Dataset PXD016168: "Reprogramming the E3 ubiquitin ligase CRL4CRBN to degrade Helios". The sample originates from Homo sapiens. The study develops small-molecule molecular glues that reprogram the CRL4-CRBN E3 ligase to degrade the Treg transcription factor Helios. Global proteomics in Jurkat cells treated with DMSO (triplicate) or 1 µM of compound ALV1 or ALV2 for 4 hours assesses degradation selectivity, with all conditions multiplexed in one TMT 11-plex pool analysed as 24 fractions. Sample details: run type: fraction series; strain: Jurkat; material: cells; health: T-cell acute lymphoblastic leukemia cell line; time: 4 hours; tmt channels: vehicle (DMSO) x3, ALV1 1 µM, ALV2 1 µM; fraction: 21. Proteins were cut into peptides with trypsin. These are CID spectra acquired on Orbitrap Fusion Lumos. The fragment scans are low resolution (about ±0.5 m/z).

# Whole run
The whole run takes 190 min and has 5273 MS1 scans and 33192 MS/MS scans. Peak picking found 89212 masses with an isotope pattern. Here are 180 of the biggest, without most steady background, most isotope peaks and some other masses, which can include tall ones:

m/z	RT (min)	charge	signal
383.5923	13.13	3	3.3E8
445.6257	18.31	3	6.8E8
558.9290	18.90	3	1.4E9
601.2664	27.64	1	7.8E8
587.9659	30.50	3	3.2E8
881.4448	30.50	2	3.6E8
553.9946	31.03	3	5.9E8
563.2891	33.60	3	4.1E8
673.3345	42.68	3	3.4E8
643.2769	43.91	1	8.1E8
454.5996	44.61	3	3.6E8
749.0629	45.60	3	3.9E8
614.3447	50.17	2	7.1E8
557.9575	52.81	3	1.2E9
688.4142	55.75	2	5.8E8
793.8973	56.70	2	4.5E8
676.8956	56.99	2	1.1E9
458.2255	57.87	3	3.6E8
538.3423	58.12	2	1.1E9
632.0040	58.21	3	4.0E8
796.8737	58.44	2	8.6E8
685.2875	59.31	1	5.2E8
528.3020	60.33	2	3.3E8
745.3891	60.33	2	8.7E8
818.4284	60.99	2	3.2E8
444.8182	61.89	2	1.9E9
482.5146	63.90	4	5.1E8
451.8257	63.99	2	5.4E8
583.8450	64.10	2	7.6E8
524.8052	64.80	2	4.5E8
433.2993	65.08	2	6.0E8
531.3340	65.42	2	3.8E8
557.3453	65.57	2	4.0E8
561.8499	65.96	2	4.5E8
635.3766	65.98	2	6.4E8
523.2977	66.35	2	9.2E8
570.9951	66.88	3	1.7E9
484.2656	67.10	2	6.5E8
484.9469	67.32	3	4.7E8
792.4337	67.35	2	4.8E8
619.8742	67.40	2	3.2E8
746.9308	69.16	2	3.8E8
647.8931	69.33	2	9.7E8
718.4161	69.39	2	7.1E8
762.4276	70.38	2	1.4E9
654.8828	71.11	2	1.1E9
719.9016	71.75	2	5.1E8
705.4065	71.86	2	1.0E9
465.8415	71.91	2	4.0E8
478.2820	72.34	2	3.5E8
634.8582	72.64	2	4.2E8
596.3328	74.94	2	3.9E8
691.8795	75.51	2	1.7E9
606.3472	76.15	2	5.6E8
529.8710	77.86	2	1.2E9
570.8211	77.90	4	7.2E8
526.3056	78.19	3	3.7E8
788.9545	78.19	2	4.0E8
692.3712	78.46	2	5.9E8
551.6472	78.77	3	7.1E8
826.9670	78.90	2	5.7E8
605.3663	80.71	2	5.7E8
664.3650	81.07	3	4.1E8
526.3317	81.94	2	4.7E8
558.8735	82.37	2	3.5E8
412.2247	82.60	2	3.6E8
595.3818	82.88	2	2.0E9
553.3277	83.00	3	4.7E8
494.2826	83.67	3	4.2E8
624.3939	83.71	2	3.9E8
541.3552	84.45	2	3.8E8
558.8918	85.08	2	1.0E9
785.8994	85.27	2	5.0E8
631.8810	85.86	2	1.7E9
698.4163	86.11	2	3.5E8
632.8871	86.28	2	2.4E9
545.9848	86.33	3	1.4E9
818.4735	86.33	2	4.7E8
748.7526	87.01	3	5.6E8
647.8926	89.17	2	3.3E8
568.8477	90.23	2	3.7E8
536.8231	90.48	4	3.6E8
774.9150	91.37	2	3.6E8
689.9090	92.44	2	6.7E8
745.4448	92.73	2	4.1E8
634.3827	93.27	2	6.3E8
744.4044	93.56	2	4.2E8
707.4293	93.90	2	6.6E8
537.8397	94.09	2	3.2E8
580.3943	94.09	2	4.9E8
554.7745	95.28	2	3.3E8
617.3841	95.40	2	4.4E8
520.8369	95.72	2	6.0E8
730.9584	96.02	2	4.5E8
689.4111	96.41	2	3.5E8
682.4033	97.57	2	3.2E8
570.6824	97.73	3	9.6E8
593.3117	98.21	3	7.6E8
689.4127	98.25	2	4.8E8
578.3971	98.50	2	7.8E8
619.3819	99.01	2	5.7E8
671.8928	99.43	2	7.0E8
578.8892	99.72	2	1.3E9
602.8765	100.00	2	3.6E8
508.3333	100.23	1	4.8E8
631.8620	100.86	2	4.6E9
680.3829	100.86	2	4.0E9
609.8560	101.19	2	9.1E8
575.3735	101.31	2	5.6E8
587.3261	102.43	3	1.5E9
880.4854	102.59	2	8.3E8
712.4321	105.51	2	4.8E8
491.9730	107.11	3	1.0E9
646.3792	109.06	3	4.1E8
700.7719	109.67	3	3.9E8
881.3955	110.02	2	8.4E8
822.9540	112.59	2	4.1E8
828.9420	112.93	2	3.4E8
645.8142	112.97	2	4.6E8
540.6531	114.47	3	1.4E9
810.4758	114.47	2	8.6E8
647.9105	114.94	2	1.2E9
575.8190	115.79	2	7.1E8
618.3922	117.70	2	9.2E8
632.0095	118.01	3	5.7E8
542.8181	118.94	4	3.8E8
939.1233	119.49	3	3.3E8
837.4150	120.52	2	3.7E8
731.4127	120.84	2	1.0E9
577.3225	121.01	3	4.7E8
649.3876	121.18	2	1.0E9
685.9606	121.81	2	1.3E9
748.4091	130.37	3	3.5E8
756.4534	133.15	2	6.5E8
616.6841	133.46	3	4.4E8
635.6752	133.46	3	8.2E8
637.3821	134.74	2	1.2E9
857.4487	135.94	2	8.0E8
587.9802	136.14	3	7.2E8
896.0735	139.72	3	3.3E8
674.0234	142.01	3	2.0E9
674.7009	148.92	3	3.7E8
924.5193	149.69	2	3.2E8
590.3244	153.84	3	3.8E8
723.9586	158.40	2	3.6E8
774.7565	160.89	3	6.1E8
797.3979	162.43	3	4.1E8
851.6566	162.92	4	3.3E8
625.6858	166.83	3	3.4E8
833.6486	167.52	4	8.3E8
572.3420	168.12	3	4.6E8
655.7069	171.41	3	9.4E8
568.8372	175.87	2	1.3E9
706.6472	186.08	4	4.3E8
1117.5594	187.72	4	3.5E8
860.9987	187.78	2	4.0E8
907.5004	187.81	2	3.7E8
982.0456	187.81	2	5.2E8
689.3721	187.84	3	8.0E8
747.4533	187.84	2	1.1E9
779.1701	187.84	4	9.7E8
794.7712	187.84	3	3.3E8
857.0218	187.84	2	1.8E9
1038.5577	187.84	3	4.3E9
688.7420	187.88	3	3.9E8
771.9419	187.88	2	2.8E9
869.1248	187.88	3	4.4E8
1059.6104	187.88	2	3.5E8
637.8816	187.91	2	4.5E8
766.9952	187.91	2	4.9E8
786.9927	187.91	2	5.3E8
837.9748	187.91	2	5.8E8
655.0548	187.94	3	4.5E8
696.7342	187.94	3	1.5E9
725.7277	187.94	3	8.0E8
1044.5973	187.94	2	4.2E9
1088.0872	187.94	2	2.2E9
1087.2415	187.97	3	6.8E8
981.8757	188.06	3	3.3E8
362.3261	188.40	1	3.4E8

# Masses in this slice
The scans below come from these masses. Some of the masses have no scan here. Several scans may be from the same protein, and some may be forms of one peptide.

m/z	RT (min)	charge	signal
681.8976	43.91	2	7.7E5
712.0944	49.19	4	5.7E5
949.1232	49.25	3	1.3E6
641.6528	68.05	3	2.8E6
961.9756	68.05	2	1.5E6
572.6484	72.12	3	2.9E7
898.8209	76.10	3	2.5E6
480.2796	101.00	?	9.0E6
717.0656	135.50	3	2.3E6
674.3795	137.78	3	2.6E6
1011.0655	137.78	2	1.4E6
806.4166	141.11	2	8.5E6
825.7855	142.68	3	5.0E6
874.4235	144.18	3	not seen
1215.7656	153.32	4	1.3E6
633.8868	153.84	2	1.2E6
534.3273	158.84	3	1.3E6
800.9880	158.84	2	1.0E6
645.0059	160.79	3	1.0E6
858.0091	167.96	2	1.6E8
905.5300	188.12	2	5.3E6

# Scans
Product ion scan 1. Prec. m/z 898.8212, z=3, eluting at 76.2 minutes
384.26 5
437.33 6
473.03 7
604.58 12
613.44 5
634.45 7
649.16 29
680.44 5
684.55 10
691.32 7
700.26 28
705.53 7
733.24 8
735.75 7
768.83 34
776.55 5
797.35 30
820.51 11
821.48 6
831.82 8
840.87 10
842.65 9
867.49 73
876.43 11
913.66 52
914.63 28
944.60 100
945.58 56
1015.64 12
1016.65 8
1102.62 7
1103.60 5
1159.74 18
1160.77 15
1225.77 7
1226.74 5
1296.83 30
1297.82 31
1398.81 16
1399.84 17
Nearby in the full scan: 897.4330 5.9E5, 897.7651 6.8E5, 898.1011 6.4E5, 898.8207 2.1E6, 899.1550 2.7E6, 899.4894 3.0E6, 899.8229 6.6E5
Annotated peaks: y(3) +EEK(+229.16) 634.45, y(4) +A 705.53, y(5) +A 776.55, y(7) +PA 944.60, y(7)(2+) 473.03, y(8) +A 1015.64, y(9) +S 1102.62, y(10) +G 1159.74, y(13) +PAA 1398.81, y(13)(2+) 700.26, y(14)(2+) +A 735.75, b(6) 684.55, b(8) +SA 842.65, b(9) +A 913.66, b(13) 1225.77, b(13)(2+) 613.44, b(14) +A 1296.83, b(14)(2+) 649.16, b(16)(2+) +PA 733.24, b(17)(2+) +A 768.83, b(18)(2+) +G 797.35, b(19)(2+) +S 840.87, b(20)(2+) +A 876.43, b(13)-H2O(2+) 604.58, b(19)-H2O(2+) 831.82, b(9) M+1 914.63, y(7) M+1 945.58, y(8) M+1 1016.65, y(9) M+1 1103.60, y(10) M+1 1160.77, b(13) M+1 1226.74, b(14) M+1 1297.82
Sequence: (+229.16)-GGAVAVSAAPGSAAPAAGSAPAAAEEK(+229.16) (0.90)
Source protein: Large ribosomal subunit protein P2 (RPLP2, P05387)

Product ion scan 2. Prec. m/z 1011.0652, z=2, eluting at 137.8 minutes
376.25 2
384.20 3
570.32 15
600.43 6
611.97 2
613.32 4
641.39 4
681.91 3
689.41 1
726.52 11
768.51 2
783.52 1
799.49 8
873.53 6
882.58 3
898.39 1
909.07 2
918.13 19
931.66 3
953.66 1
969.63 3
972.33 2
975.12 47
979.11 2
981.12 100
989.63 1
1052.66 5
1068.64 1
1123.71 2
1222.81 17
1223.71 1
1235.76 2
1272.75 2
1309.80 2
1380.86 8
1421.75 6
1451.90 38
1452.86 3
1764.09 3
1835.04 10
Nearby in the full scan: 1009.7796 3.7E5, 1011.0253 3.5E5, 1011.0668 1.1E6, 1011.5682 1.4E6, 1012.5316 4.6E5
Annotated peaks: y(7) 570.32, y(8) +A 641.39, y(10) +SA 799.49, y(12) +AV 969.63, y(13) +V 1068.64, y(18) 1421.75, b(4) 600.43, b(6) +PA 768.51, b(8) +GG 882.58, b(9) +A 953.66, b(10) +V 1052.66, b(11) +A 1123.71, b(12) +V 1222.81, b(13) +S 1309.80, b(14) +A 1380.86, b(15) +A 1451.90, b(19) 1764.09, b(20) +A 1835.04, y(16)-H2O 1235.76, b(12) M+1 1223.71, b(15) M+1 1452.86
Sequence: (+229.16)-LASVPAGGAVAVSAAPGSAAPA (0.99)
Source protein: Large ribosomal subunit protein P2 (RPLP2, P05387)

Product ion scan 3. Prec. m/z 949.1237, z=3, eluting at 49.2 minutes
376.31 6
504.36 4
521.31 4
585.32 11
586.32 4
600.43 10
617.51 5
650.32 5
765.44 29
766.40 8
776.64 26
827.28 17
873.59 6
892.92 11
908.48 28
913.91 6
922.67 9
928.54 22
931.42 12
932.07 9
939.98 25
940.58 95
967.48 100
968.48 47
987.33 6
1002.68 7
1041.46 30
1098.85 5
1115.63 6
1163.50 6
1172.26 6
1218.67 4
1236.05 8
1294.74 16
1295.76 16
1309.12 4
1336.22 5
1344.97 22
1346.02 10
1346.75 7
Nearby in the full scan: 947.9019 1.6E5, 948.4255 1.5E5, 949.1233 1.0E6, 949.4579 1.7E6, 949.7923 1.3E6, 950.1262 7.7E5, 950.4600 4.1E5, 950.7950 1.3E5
Annotated peaks: y(1) +K(+229.16) 376.31, y(3) +LQ 617.51, y(5) +QQ 873.59, y(6) +E 1002.68, y(8) +YE 1294.74, y(11)(2+) +RSD 827.28, y(13)(2+) +PE 939.98, y(15)(2+) +SD 1041.46, y(16)(2+) +D 1098.85, b(2) +(+229.16)-YQ 521.31, b(3) +E 650.32, b(4) +D 765.44, b(6) +SD 967.48, b(11)(2+) 776.64, b(13)(2+) +YE 922.67, b(18)(2+) 1236.05, y(3)-NH3 600.43, b(4) M+1 766.40, b(6) M+1 968.48, y(8) M+1 1295.76
Sequence: (+229.16)-YQEDSDPERSDYEEQQLQK(+229.16) (0.99)
Source protein: RNA demethylase ALKBH5 (ALKBH5, Q6P6C2)

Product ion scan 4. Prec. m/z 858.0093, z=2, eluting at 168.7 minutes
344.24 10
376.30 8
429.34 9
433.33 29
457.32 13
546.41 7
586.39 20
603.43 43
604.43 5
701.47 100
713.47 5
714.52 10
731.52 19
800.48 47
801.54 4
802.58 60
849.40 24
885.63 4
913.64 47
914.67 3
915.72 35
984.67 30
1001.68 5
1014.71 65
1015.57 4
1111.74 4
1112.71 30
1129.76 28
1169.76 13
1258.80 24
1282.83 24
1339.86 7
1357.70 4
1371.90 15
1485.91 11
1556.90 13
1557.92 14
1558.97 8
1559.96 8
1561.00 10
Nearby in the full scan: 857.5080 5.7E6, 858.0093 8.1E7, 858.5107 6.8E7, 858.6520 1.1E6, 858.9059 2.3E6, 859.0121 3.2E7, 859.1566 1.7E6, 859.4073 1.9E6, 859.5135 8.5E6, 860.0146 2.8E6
Annotated peaks: y(1) +K(+229.16) 376.30, y(2) +G 433.33, y(3) +I 546.41, y(4) +G 603.43, y(5) +Q 731.52, y(6) +A 802.58, y(7) +I 915.72, y(8) +V 1014.71, y(9) +D 1129.76, y(10) +E 1258.80, y(11) +I 1371.90, b(1) +(+229.16)-N 344.24, b(2) +I 457.32, b(3) +E 586.39, b(4) +D 701.47, b(5) +V 800.48, b(6) +I 913.64, b(7) +A 984.67, b(8) +Q 1112.71, b(9) +G 1169.76, b(10) +I 1282.83, b(11) +G 1339.86, y(5)-H2O 713.47, y(5)-NH3 714.52, y(9)-H2O 1111.74, a(2) 429.34, a(6) 885.63, prec-H2O(2+) 849.40, y(4) M+1 604.43, b(5) M+1 801.54, b(6) M+1 914.67, y(8) M+1 1015.57
Sequence: (+229.16)-NIEDVIAQGIGK(+229.16) (0.99)
Source protein: Large ribosomal subunit protein P2 (RPLP2, P05387)

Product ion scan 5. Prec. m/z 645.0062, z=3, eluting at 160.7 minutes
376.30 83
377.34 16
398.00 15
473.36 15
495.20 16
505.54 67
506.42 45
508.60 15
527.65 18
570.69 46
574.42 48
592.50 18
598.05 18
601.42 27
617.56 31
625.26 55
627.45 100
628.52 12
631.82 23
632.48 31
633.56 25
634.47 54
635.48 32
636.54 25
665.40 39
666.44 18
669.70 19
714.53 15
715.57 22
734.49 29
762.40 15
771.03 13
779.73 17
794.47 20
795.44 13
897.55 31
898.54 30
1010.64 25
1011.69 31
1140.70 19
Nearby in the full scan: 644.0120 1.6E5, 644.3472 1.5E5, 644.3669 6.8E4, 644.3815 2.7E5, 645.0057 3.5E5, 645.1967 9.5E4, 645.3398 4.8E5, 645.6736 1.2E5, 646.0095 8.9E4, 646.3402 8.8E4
Annotated peaks: y(1) +K(+229.16) 376.30, y(3) +C(+57.02)E 665.40, y(4) +E 794.47, y(4)(2+) 398.00, y(9)(2+) 714.53, b(4) 734.49, b(5) +Y 897.55, b(6) +I 1010.64, b(7)(2+) +E 570.69, b(10)(2+) +EC(+57.02)E 779.73, y(2) or b(6)(2+) 505.54, y(1) M+1 377.34, y(3) M+1 666.44
Sequence: (+229.16)-LYDLYIEEC(+57.02)EK(+229.16) (0.99)
Source protein: Transcription factor SPT20 homolog (SUPT20H, Q8NEM7)

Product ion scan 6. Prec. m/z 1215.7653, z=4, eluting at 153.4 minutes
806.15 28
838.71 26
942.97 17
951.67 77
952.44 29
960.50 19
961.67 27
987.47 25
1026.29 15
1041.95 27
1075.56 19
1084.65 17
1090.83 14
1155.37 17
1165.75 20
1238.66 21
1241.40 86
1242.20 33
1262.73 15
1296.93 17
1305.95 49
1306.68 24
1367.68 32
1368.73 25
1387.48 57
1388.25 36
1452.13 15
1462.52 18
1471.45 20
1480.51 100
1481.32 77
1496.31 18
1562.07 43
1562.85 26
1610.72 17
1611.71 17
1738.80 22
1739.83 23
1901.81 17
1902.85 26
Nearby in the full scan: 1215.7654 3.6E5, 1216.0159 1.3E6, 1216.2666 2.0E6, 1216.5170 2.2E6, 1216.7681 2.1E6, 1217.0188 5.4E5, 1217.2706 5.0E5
Annotated peaks: y(10)(2+) 838.71, y(12)(2+) +DM 961.67, y(13)(2+) +E 1026.29, y(14)(2+) +E 1090.83, y(15)(2+) +E 1155.37, y(17)(2+) +GD 1241.40, y(18)(2+) +E 1305.95, y(19)(2+) +Y 1387.48, y(21)(2+) +GE 1480.51, y(21)(3+) 987.47, y(22)(2+) +Y 1562.07, y(27)(3+) 1262.73, b(6) 960.50, b(7) +D 1075.56, b(8) +Y 1238.66, b(9) +E 1367.68, b(11) +NE 1610.72, b(11)(2+) 806.15, b(12) +Q 1738.80, b(13) +Y 1901.81, b(13)(2+) 951.67, y(21)-H2O(2+) 1471.45, b(9) M+1 1368.73, b(11) M+1 1611.71, b(12) M+1 1739.83
Sequence: (+229.16)-SYGMYEDYENEQYGEYEGDEEEDMGK(+229.16)EDYDDFTK(+229.16) (0.90)
Source protein: Zinc finger CCCH domain-containing protein 4 (ZC3H4, Q9UPT8)

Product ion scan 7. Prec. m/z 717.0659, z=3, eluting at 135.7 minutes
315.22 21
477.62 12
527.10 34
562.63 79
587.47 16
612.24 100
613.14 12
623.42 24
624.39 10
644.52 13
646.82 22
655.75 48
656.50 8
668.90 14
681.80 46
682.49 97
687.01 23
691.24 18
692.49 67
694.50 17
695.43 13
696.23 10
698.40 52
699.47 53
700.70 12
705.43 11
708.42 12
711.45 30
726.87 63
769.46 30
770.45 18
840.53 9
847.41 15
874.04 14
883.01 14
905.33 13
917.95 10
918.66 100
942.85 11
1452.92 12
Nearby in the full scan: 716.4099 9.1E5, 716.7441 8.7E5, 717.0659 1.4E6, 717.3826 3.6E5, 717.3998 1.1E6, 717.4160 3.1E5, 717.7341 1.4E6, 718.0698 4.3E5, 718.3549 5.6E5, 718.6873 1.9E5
Annotated peaks: y(4) 315.22, y(9) 698.40, y(10) +A 769.46, y(11) +A 840.53, y(19) 1452.92, b(9)(2+) 477.62, b(10)(2+) +V 527.10, b(11)(2+) +A 562.63, b(12)(2+) +V 612.24, b(13)(2+) +S 655.75, b(14)(2+) +A 691.24, b(15)(2+) +A 726.87, b(18)(2+) +PGS 847.41, b(20)(2+) +AA 917.95, b(14)-H2O(2+) 681.80, prec-H2O(3+) 711.45, y(10) M+1 770.45
Sequence: (+229.16)-LASVPAGGAVAVSAAPGSAAPAAG (0.90)
Source protein: Large ribosomal subunit protein P2 (RPLP2, P05387)

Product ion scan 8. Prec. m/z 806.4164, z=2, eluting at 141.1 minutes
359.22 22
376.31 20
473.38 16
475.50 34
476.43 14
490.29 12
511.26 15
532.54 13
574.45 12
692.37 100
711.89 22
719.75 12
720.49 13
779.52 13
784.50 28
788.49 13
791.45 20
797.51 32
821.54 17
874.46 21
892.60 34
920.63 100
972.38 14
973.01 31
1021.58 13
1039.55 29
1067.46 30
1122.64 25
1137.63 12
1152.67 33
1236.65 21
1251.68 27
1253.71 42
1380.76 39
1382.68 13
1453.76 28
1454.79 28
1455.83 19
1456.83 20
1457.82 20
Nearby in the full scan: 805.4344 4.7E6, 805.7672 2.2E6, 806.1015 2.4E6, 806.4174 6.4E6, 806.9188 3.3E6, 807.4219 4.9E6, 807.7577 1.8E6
Annotated peaks: y(6) 720.49, y(7) +T 821.54, y(8) +V 920.63, y(10) +SD 1122.64, y(11) +M 1253.71, b(1) +(+229.16)-E 359.22, b(2) +M 490.29, b(4) +SD 692.37, b(5) +V 791.45, b(6) +T 892.60, b(7) +F 1039.55, b(8) +L 1152.67, b(9) +V 1251.68, b(10) +E 1380.76, y(11)-NH3 1236.65, b(6)-H2O 874.46, b(7)-H2O 1021.58, prec-H2O(2+) 797.51
Sequence: (+229.16)-EMSDVTFLVEGR (0.99)
Source protein: Ankyrin repeat- and BTB/POZ domain-containing protein 3 (ABTB3, A6QL63)

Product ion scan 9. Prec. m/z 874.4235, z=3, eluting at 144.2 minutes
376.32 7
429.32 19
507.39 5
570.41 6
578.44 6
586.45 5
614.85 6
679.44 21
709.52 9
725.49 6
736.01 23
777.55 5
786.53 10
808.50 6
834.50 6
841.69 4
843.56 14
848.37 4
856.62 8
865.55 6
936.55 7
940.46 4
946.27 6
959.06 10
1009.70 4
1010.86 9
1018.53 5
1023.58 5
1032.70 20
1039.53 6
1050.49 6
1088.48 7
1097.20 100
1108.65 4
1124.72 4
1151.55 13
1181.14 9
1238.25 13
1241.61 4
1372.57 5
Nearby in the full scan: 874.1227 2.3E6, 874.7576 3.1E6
Annotated peaks: y(4) 429.32, y(7) +C(+57.02)FE 865.55, y(8) +A 936.55, y(9) +N 1050.49, y(10) +T 1151.55, b(9)(2+) 614.85, b(10)(2+) +E 679.44, b(11)(2+) +I 736.01, b(12)(2+) +T 786.53, b(13)(2+) +N 843.56, b(15)(2+) +AC(+57.02) 959.06, b(16)(2+) +F 1032.70, b(17)(2+) +E 1097.20, b(19)(2+) +PA 1181.14, b(20)(2+) +N 1238.25, y(7)-NH3 848.37, b(12)-H2O(2+) 777.55, b(13)-H2O(2+) 834.50, b(16)-H2O(2+) 1023.58
Sequence: (+229.16)-AYHEQLSVAEITNAC(+57.02)FEPANQ (0.99)
Source protein: Tubulin alpha-1A chain (TUBA1A, Q71U36) (or a close relative)

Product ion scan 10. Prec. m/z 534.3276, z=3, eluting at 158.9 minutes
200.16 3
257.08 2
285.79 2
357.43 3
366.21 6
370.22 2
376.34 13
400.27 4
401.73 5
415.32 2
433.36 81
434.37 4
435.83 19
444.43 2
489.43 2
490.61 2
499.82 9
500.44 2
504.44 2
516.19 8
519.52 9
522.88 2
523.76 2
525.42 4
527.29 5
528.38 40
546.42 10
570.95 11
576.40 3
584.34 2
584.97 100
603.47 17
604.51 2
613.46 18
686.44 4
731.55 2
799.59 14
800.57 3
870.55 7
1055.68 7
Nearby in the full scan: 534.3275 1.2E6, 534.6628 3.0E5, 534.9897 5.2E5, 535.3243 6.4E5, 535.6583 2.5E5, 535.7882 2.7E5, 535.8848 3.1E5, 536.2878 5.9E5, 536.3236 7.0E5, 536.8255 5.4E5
Compared with scan 4, the neutral mass is about 114.04 Da lighter. Shared peaks include scan 4's y(1), y(2), y(3), y(4) and y(5). Shifted by that mass: scan 4's b(5) to 686.44 (b(4) here), b(6) to 799.59 (b(5) here), b(7) to 870.55 (b(6) here), b(9) to 1055.68 (b(8) here).
Annotated peaks: y(1) +K(+229.16) 376.34, y(2) +G 433.36, y(3) +I 546.42, y(4) +G 603.47, y(5) +Q 731.55, y(5)(2+) 366.21, y(6)(2+) +A 401.73, b(4) 686.44, b(5) +I 799.59, b(5)(2+) 400.27, b(6) +A 870.55, b(6)(2+) 435.83, b(7)(2+) +Q 499.82, b(8) +G 1055.68, b(9)(2+) +I 584.97, b(10)(2+) +G 613.46, y(5)-H2O(2+) 357.43, b(8)-H2O(2+) 519.52, y(2) M+1 434.37, b(5) M+1 800.57
Sequence: (+229.16)-IEDVIAQGIGK(+229.16) (0.99)
Source protein: Large ribosomal subunit protein P2 (RPLP2, P05387)

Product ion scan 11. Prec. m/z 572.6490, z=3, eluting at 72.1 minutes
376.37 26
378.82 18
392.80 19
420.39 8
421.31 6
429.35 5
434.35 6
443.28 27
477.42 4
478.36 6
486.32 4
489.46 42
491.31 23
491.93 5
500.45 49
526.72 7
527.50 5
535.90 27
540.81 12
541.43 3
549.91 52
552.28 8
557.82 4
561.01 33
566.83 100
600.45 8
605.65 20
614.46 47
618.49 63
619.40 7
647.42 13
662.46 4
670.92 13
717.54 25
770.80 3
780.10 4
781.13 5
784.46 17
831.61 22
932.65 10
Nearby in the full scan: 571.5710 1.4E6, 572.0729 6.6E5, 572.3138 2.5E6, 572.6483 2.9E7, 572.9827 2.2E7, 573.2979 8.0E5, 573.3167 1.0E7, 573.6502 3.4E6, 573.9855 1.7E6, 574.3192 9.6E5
Annotated peaks: y(1) +K(+229.16) 376.37, y(2) +L 489.46, y(3) +E 618.49, y(4) +V 717.54, y(5) +N 831.61, y(6) +T 932.65, b(3) +(+229.16)-WC(+57.02)A 647.42, b(4) +H 784.46, b(4)(2+) 392.80, b(5)(2+) +T 443.28, b(6)(2+) +N 500.45, b(7)(2+) +V 549.91, b(8)(2+) +E 614.46, b(9)(2+) +L 670.92, y(3)-H2O 600.45, b(6)-H2O(2+) 491.31, b(7)-H2O(2+) 540.81, prec-H2O(3+) 566.83
Sequence: (+229.16)-WC(+57.02)AHTNVELK(+229.16) (0.99)
Source protein: DNA-dependent protein kinase catalytic subunit (PRKDC, P78527)

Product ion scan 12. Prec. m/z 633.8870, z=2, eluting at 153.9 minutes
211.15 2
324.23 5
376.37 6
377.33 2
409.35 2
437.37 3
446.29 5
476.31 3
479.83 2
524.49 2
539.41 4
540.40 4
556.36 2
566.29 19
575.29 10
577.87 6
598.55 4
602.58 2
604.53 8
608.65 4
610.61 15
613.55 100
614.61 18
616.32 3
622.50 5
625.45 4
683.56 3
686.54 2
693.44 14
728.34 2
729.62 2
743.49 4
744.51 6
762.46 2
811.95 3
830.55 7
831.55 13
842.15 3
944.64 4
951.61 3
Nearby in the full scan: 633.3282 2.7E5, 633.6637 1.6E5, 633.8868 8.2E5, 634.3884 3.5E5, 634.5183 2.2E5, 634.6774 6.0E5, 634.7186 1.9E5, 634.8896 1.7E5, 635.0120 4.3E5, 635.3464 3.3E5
Annotated peaks: y(1) +K(+229.16) 376.37, y(2) +Y 539.41, y(3) +F 686.54, y(4) +G 743.49, y(5) +S 830.55, b(2) +LP 211.15, b(3) +L 324.23, b(4) +I 437.37, b(5) +S 524.49, b(7) +GF 728.34, a(4) 409.35, y(1) M+1 377.33
Sequence: LPLISGFYK(+229.16) (0.90)
Source protein: DNA-dependent protein kinase catalytic subunit (PRKDC, P78527)

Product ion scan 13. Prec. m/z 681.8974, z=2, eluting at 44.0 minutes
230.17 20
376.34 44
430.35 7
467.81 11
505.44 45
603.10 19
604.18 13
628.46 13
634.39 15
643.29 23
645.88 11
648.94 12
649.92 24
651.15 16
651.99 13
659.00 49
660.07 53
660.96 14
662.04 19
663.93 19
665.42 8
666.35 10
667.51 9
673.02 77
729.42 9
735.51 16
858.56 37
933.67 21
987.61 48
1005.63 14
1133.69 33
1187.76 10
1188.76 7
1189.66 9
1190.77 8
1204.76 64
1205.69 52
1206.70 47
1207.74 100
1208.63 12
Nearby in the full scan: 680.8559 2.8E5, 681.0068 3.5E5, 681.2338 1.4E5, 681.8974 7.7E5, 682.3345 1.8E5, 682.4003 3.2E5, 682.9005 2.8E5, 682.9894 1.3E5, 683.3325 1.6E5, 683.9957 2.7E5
Annotated peaks: none made
Sequence: not identified

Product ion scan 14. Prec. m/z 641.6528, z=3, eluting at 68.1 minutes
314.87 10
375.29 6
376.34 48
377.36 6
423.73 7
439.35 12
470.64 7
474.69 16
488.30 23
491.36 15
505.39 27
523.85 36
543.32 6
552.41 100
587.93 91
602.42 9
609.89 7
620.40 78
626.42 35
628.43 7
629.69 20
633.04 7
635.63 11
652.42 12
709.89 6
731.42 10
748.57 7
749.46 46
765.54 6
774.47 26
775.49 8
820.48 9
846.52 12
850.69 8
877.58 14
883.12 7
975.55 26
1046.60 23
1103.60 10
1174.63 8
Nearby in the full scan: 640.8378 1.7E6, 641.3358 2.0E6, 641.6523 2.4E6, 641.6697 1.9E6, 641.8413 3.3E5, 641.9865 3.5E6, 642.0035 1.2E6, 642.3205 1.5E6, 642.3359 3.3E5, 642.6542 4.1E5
Annotated peaks: y(1) +K(+229.16) 376.34, y(2) +E 505.39, y(3) +D 620.40, y(4) +E 749.46, y(4)(2+) 375.29, y(5) +A 820.48, y(6) +G 877.58, y(6)(2+) 439.35, y(7)(2+) +A 474.69, b(5) 775.49, b(6) +A 846.52, b(7) +E 975.55, b(8) +A 1046.60, b(8)(2+) 523.85, b(9) +G 1103.60, b(9)(2+) 552.41, b(10) +A 1174.63, b(10)(2+) 587.93, b(11)(2+) +E 652.42, b(12)(2+) +D 709.89, b(13)(2+) +E 774.47, y(3)-H2O 602.42, y(4)-H2O 731.42, b(9)-H2O(2+) 543.32, b(13)-H2O(2+) 765.54, b(7)(2+) or y(2)-NH3 488.30, prec-H2O(3+) 635.63, y(1) M+1 377.36
Sequence: (+229.16)-MLADDAEAGAEDEK(+229.16) (0.99)
Source protein: Zinc finger CCCH domain-containing protein 4 (ZC3H4, Q9UPT8)

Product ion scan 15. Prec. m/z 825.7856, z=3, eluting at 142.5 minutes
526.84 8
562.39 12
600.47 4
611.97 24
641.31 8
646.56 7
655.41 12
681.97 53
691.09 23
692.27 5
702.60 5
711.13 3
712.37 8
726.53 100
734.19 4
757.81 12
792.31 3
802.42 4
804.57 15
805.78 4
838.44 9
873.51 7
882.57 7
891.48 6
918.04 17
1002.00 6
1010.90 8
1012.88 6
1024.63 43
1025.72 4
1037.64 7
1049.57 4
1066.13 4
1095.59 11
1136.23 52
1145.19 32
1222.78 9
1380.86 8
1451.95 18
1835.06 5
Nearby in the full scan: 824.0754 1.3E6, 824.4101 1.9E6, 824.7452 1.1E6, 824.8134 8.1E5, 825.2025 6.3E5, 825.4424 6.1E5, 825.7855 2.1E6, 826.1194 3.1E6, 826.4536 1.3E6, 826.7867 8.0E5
Against scan 7, the neutral mass is about 326.16 Da heavier. Recurring here: scan 7's b(10)(2+), b(11)(2+), b(12)(2+), b(13)(2+), b(14)(2+), b(15)(2+) and b(20)(2+). Moved by the same mass: that scan's y(4) to 641.31 (y(8) here), y(9) to 1024.63 (y(13) here), y(10) to 1095.59 (y(14) here).
Annotated peaks: y(8) 641.31, y(9) +A 712.37, y(13) 1024.63, y(14) +A 1095.59, b(4) 600.47, b(8) 882.57, b(10)(2+) +AV 526.84, b(11)(2+) +A 562.39, b(12) +V 1222.78, b(12)(2+) 611.97, b(13)(2+) +S 655.41, b(14) +A 1380.86, b(14)(2+) 691.09, b(15) +A 1451.95, b(15)(2+) 726.53, b(20) 1835.06, b(20)(2+) 918.04, b(22)(2+) +PA 1002.00, b(23)(2+) +A 1037.64, b(24)(2+) +G 1066.13, b(26)(2+) +SA 1145.19, b(14)-H2O(2+) 681.97, b(19)-H2O(2+) 873.51, b(26)-H2O(2+) 1136.23, b(18)-H2O(2+) or b(18)-NH3(2+) 838.44, y(13) M+1 1025.72
Sequence: (+229.16)-LASVPAGGAVAVSAAPGSAAPAAGSAPA (0.90)
Source protein: Large ribosomal subunit protein P2 (RPLP2, P05387)

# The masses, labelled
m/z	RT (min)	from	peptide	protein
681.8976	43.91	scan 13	unassigned	-
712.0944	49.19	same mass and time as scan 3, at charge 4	(+229.16)-YQEDSDPERSDYEEQQLQK(+229.16)	ALKBH5
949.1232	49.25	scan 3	(+229.16)-YQEDSDPERSDYEEQQLQK(+229.16)	ALKBH5
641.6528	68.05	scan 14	(+229.16)-MLADDAEAGAEDEK(+229.16)	ZC3H4
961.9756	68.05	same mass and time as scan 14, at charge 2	(+229.16)-MLADDAEAGAEDEK(+229.16)	ZC3H4
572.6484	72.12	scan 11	(+229.16)-WC(+57.02)AHTNVELK(+229.16)	PRKDC
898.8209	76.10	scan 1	(+229.16)-GGAVAVSAAPGSAAPAAGSAPAAAEEK(+229.16)	RPLP2
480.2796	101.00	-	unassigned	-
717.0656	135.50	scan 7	(+229.16)-LASVPAGGAVAVSAAPGSAAPAAG	RPLP2
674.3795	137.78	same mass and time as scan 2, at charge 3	(+229.16)-LASVPAGGAVAVSAAPGSAAPA	RPLP2
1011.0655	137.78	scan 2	(+229.16)-LASVPAGGAVAVSAAPGSAAPA	RPLP2
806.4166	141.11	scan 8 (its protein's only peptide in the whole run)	(+229.16)-EMSDVTFLVEGR	ABTB3 (rests on one peptide)
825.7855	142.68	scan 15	(+229.16)-LASVPAGGAVAVSAAPGSAAPAAGSAPA	RPLP2
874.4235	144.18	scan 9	(+229.16)-AYHEQLSVAEITNAC(+57.02)FEPANQ	TUBA1A (or a close relative)
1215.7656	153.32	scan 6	(+229.16)-SYGMYEDYENEQYGEYEGDEEEDMGK(+229.16)EDYDDFTK(+229.16)	ZC3H4
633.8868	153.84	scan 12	LPLISGFYK(+229.16)	PRKDC
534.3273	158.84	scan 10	(+229.16)-IEDVIAQGIGK(+229.16)	RPLP2
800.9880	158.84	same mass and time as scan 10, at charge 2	(+229.16)-IEDVIAQGIGK(+229.16)	RPLP2
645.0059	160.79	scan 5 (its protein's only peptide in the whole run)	(+229.16)-LYDLYIEEC(+57.02)EK(+229.16)	SUPT20H (rests on one peptide)
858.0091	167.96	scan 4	(+229.16)-NIEDVIAQGIGK(+229.16)	RPLP2
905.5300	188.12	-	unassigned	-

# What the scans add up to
- Scans 1, 2, 4, 7, 10 and 15: 6 peptides of Large ribosomal subunit protein P2 (RPLP2, P05387). These scans cover residues 50-94 of its 115 residues.
- Scans 6 and 14: 2 peptides of Zinc finger CCCH domain-containing protein 4 (ZC3H4, Q9UPT8). These scans cover residues 189-222 and 481-494 of its 1303 residues.
- Scans 11 and 12: 2 peptides of DNA-dependent protein kinase catalytic subunit (PRKDC, P78527). These scans cover residues 300-309 and 660-668 of its 4128 residues.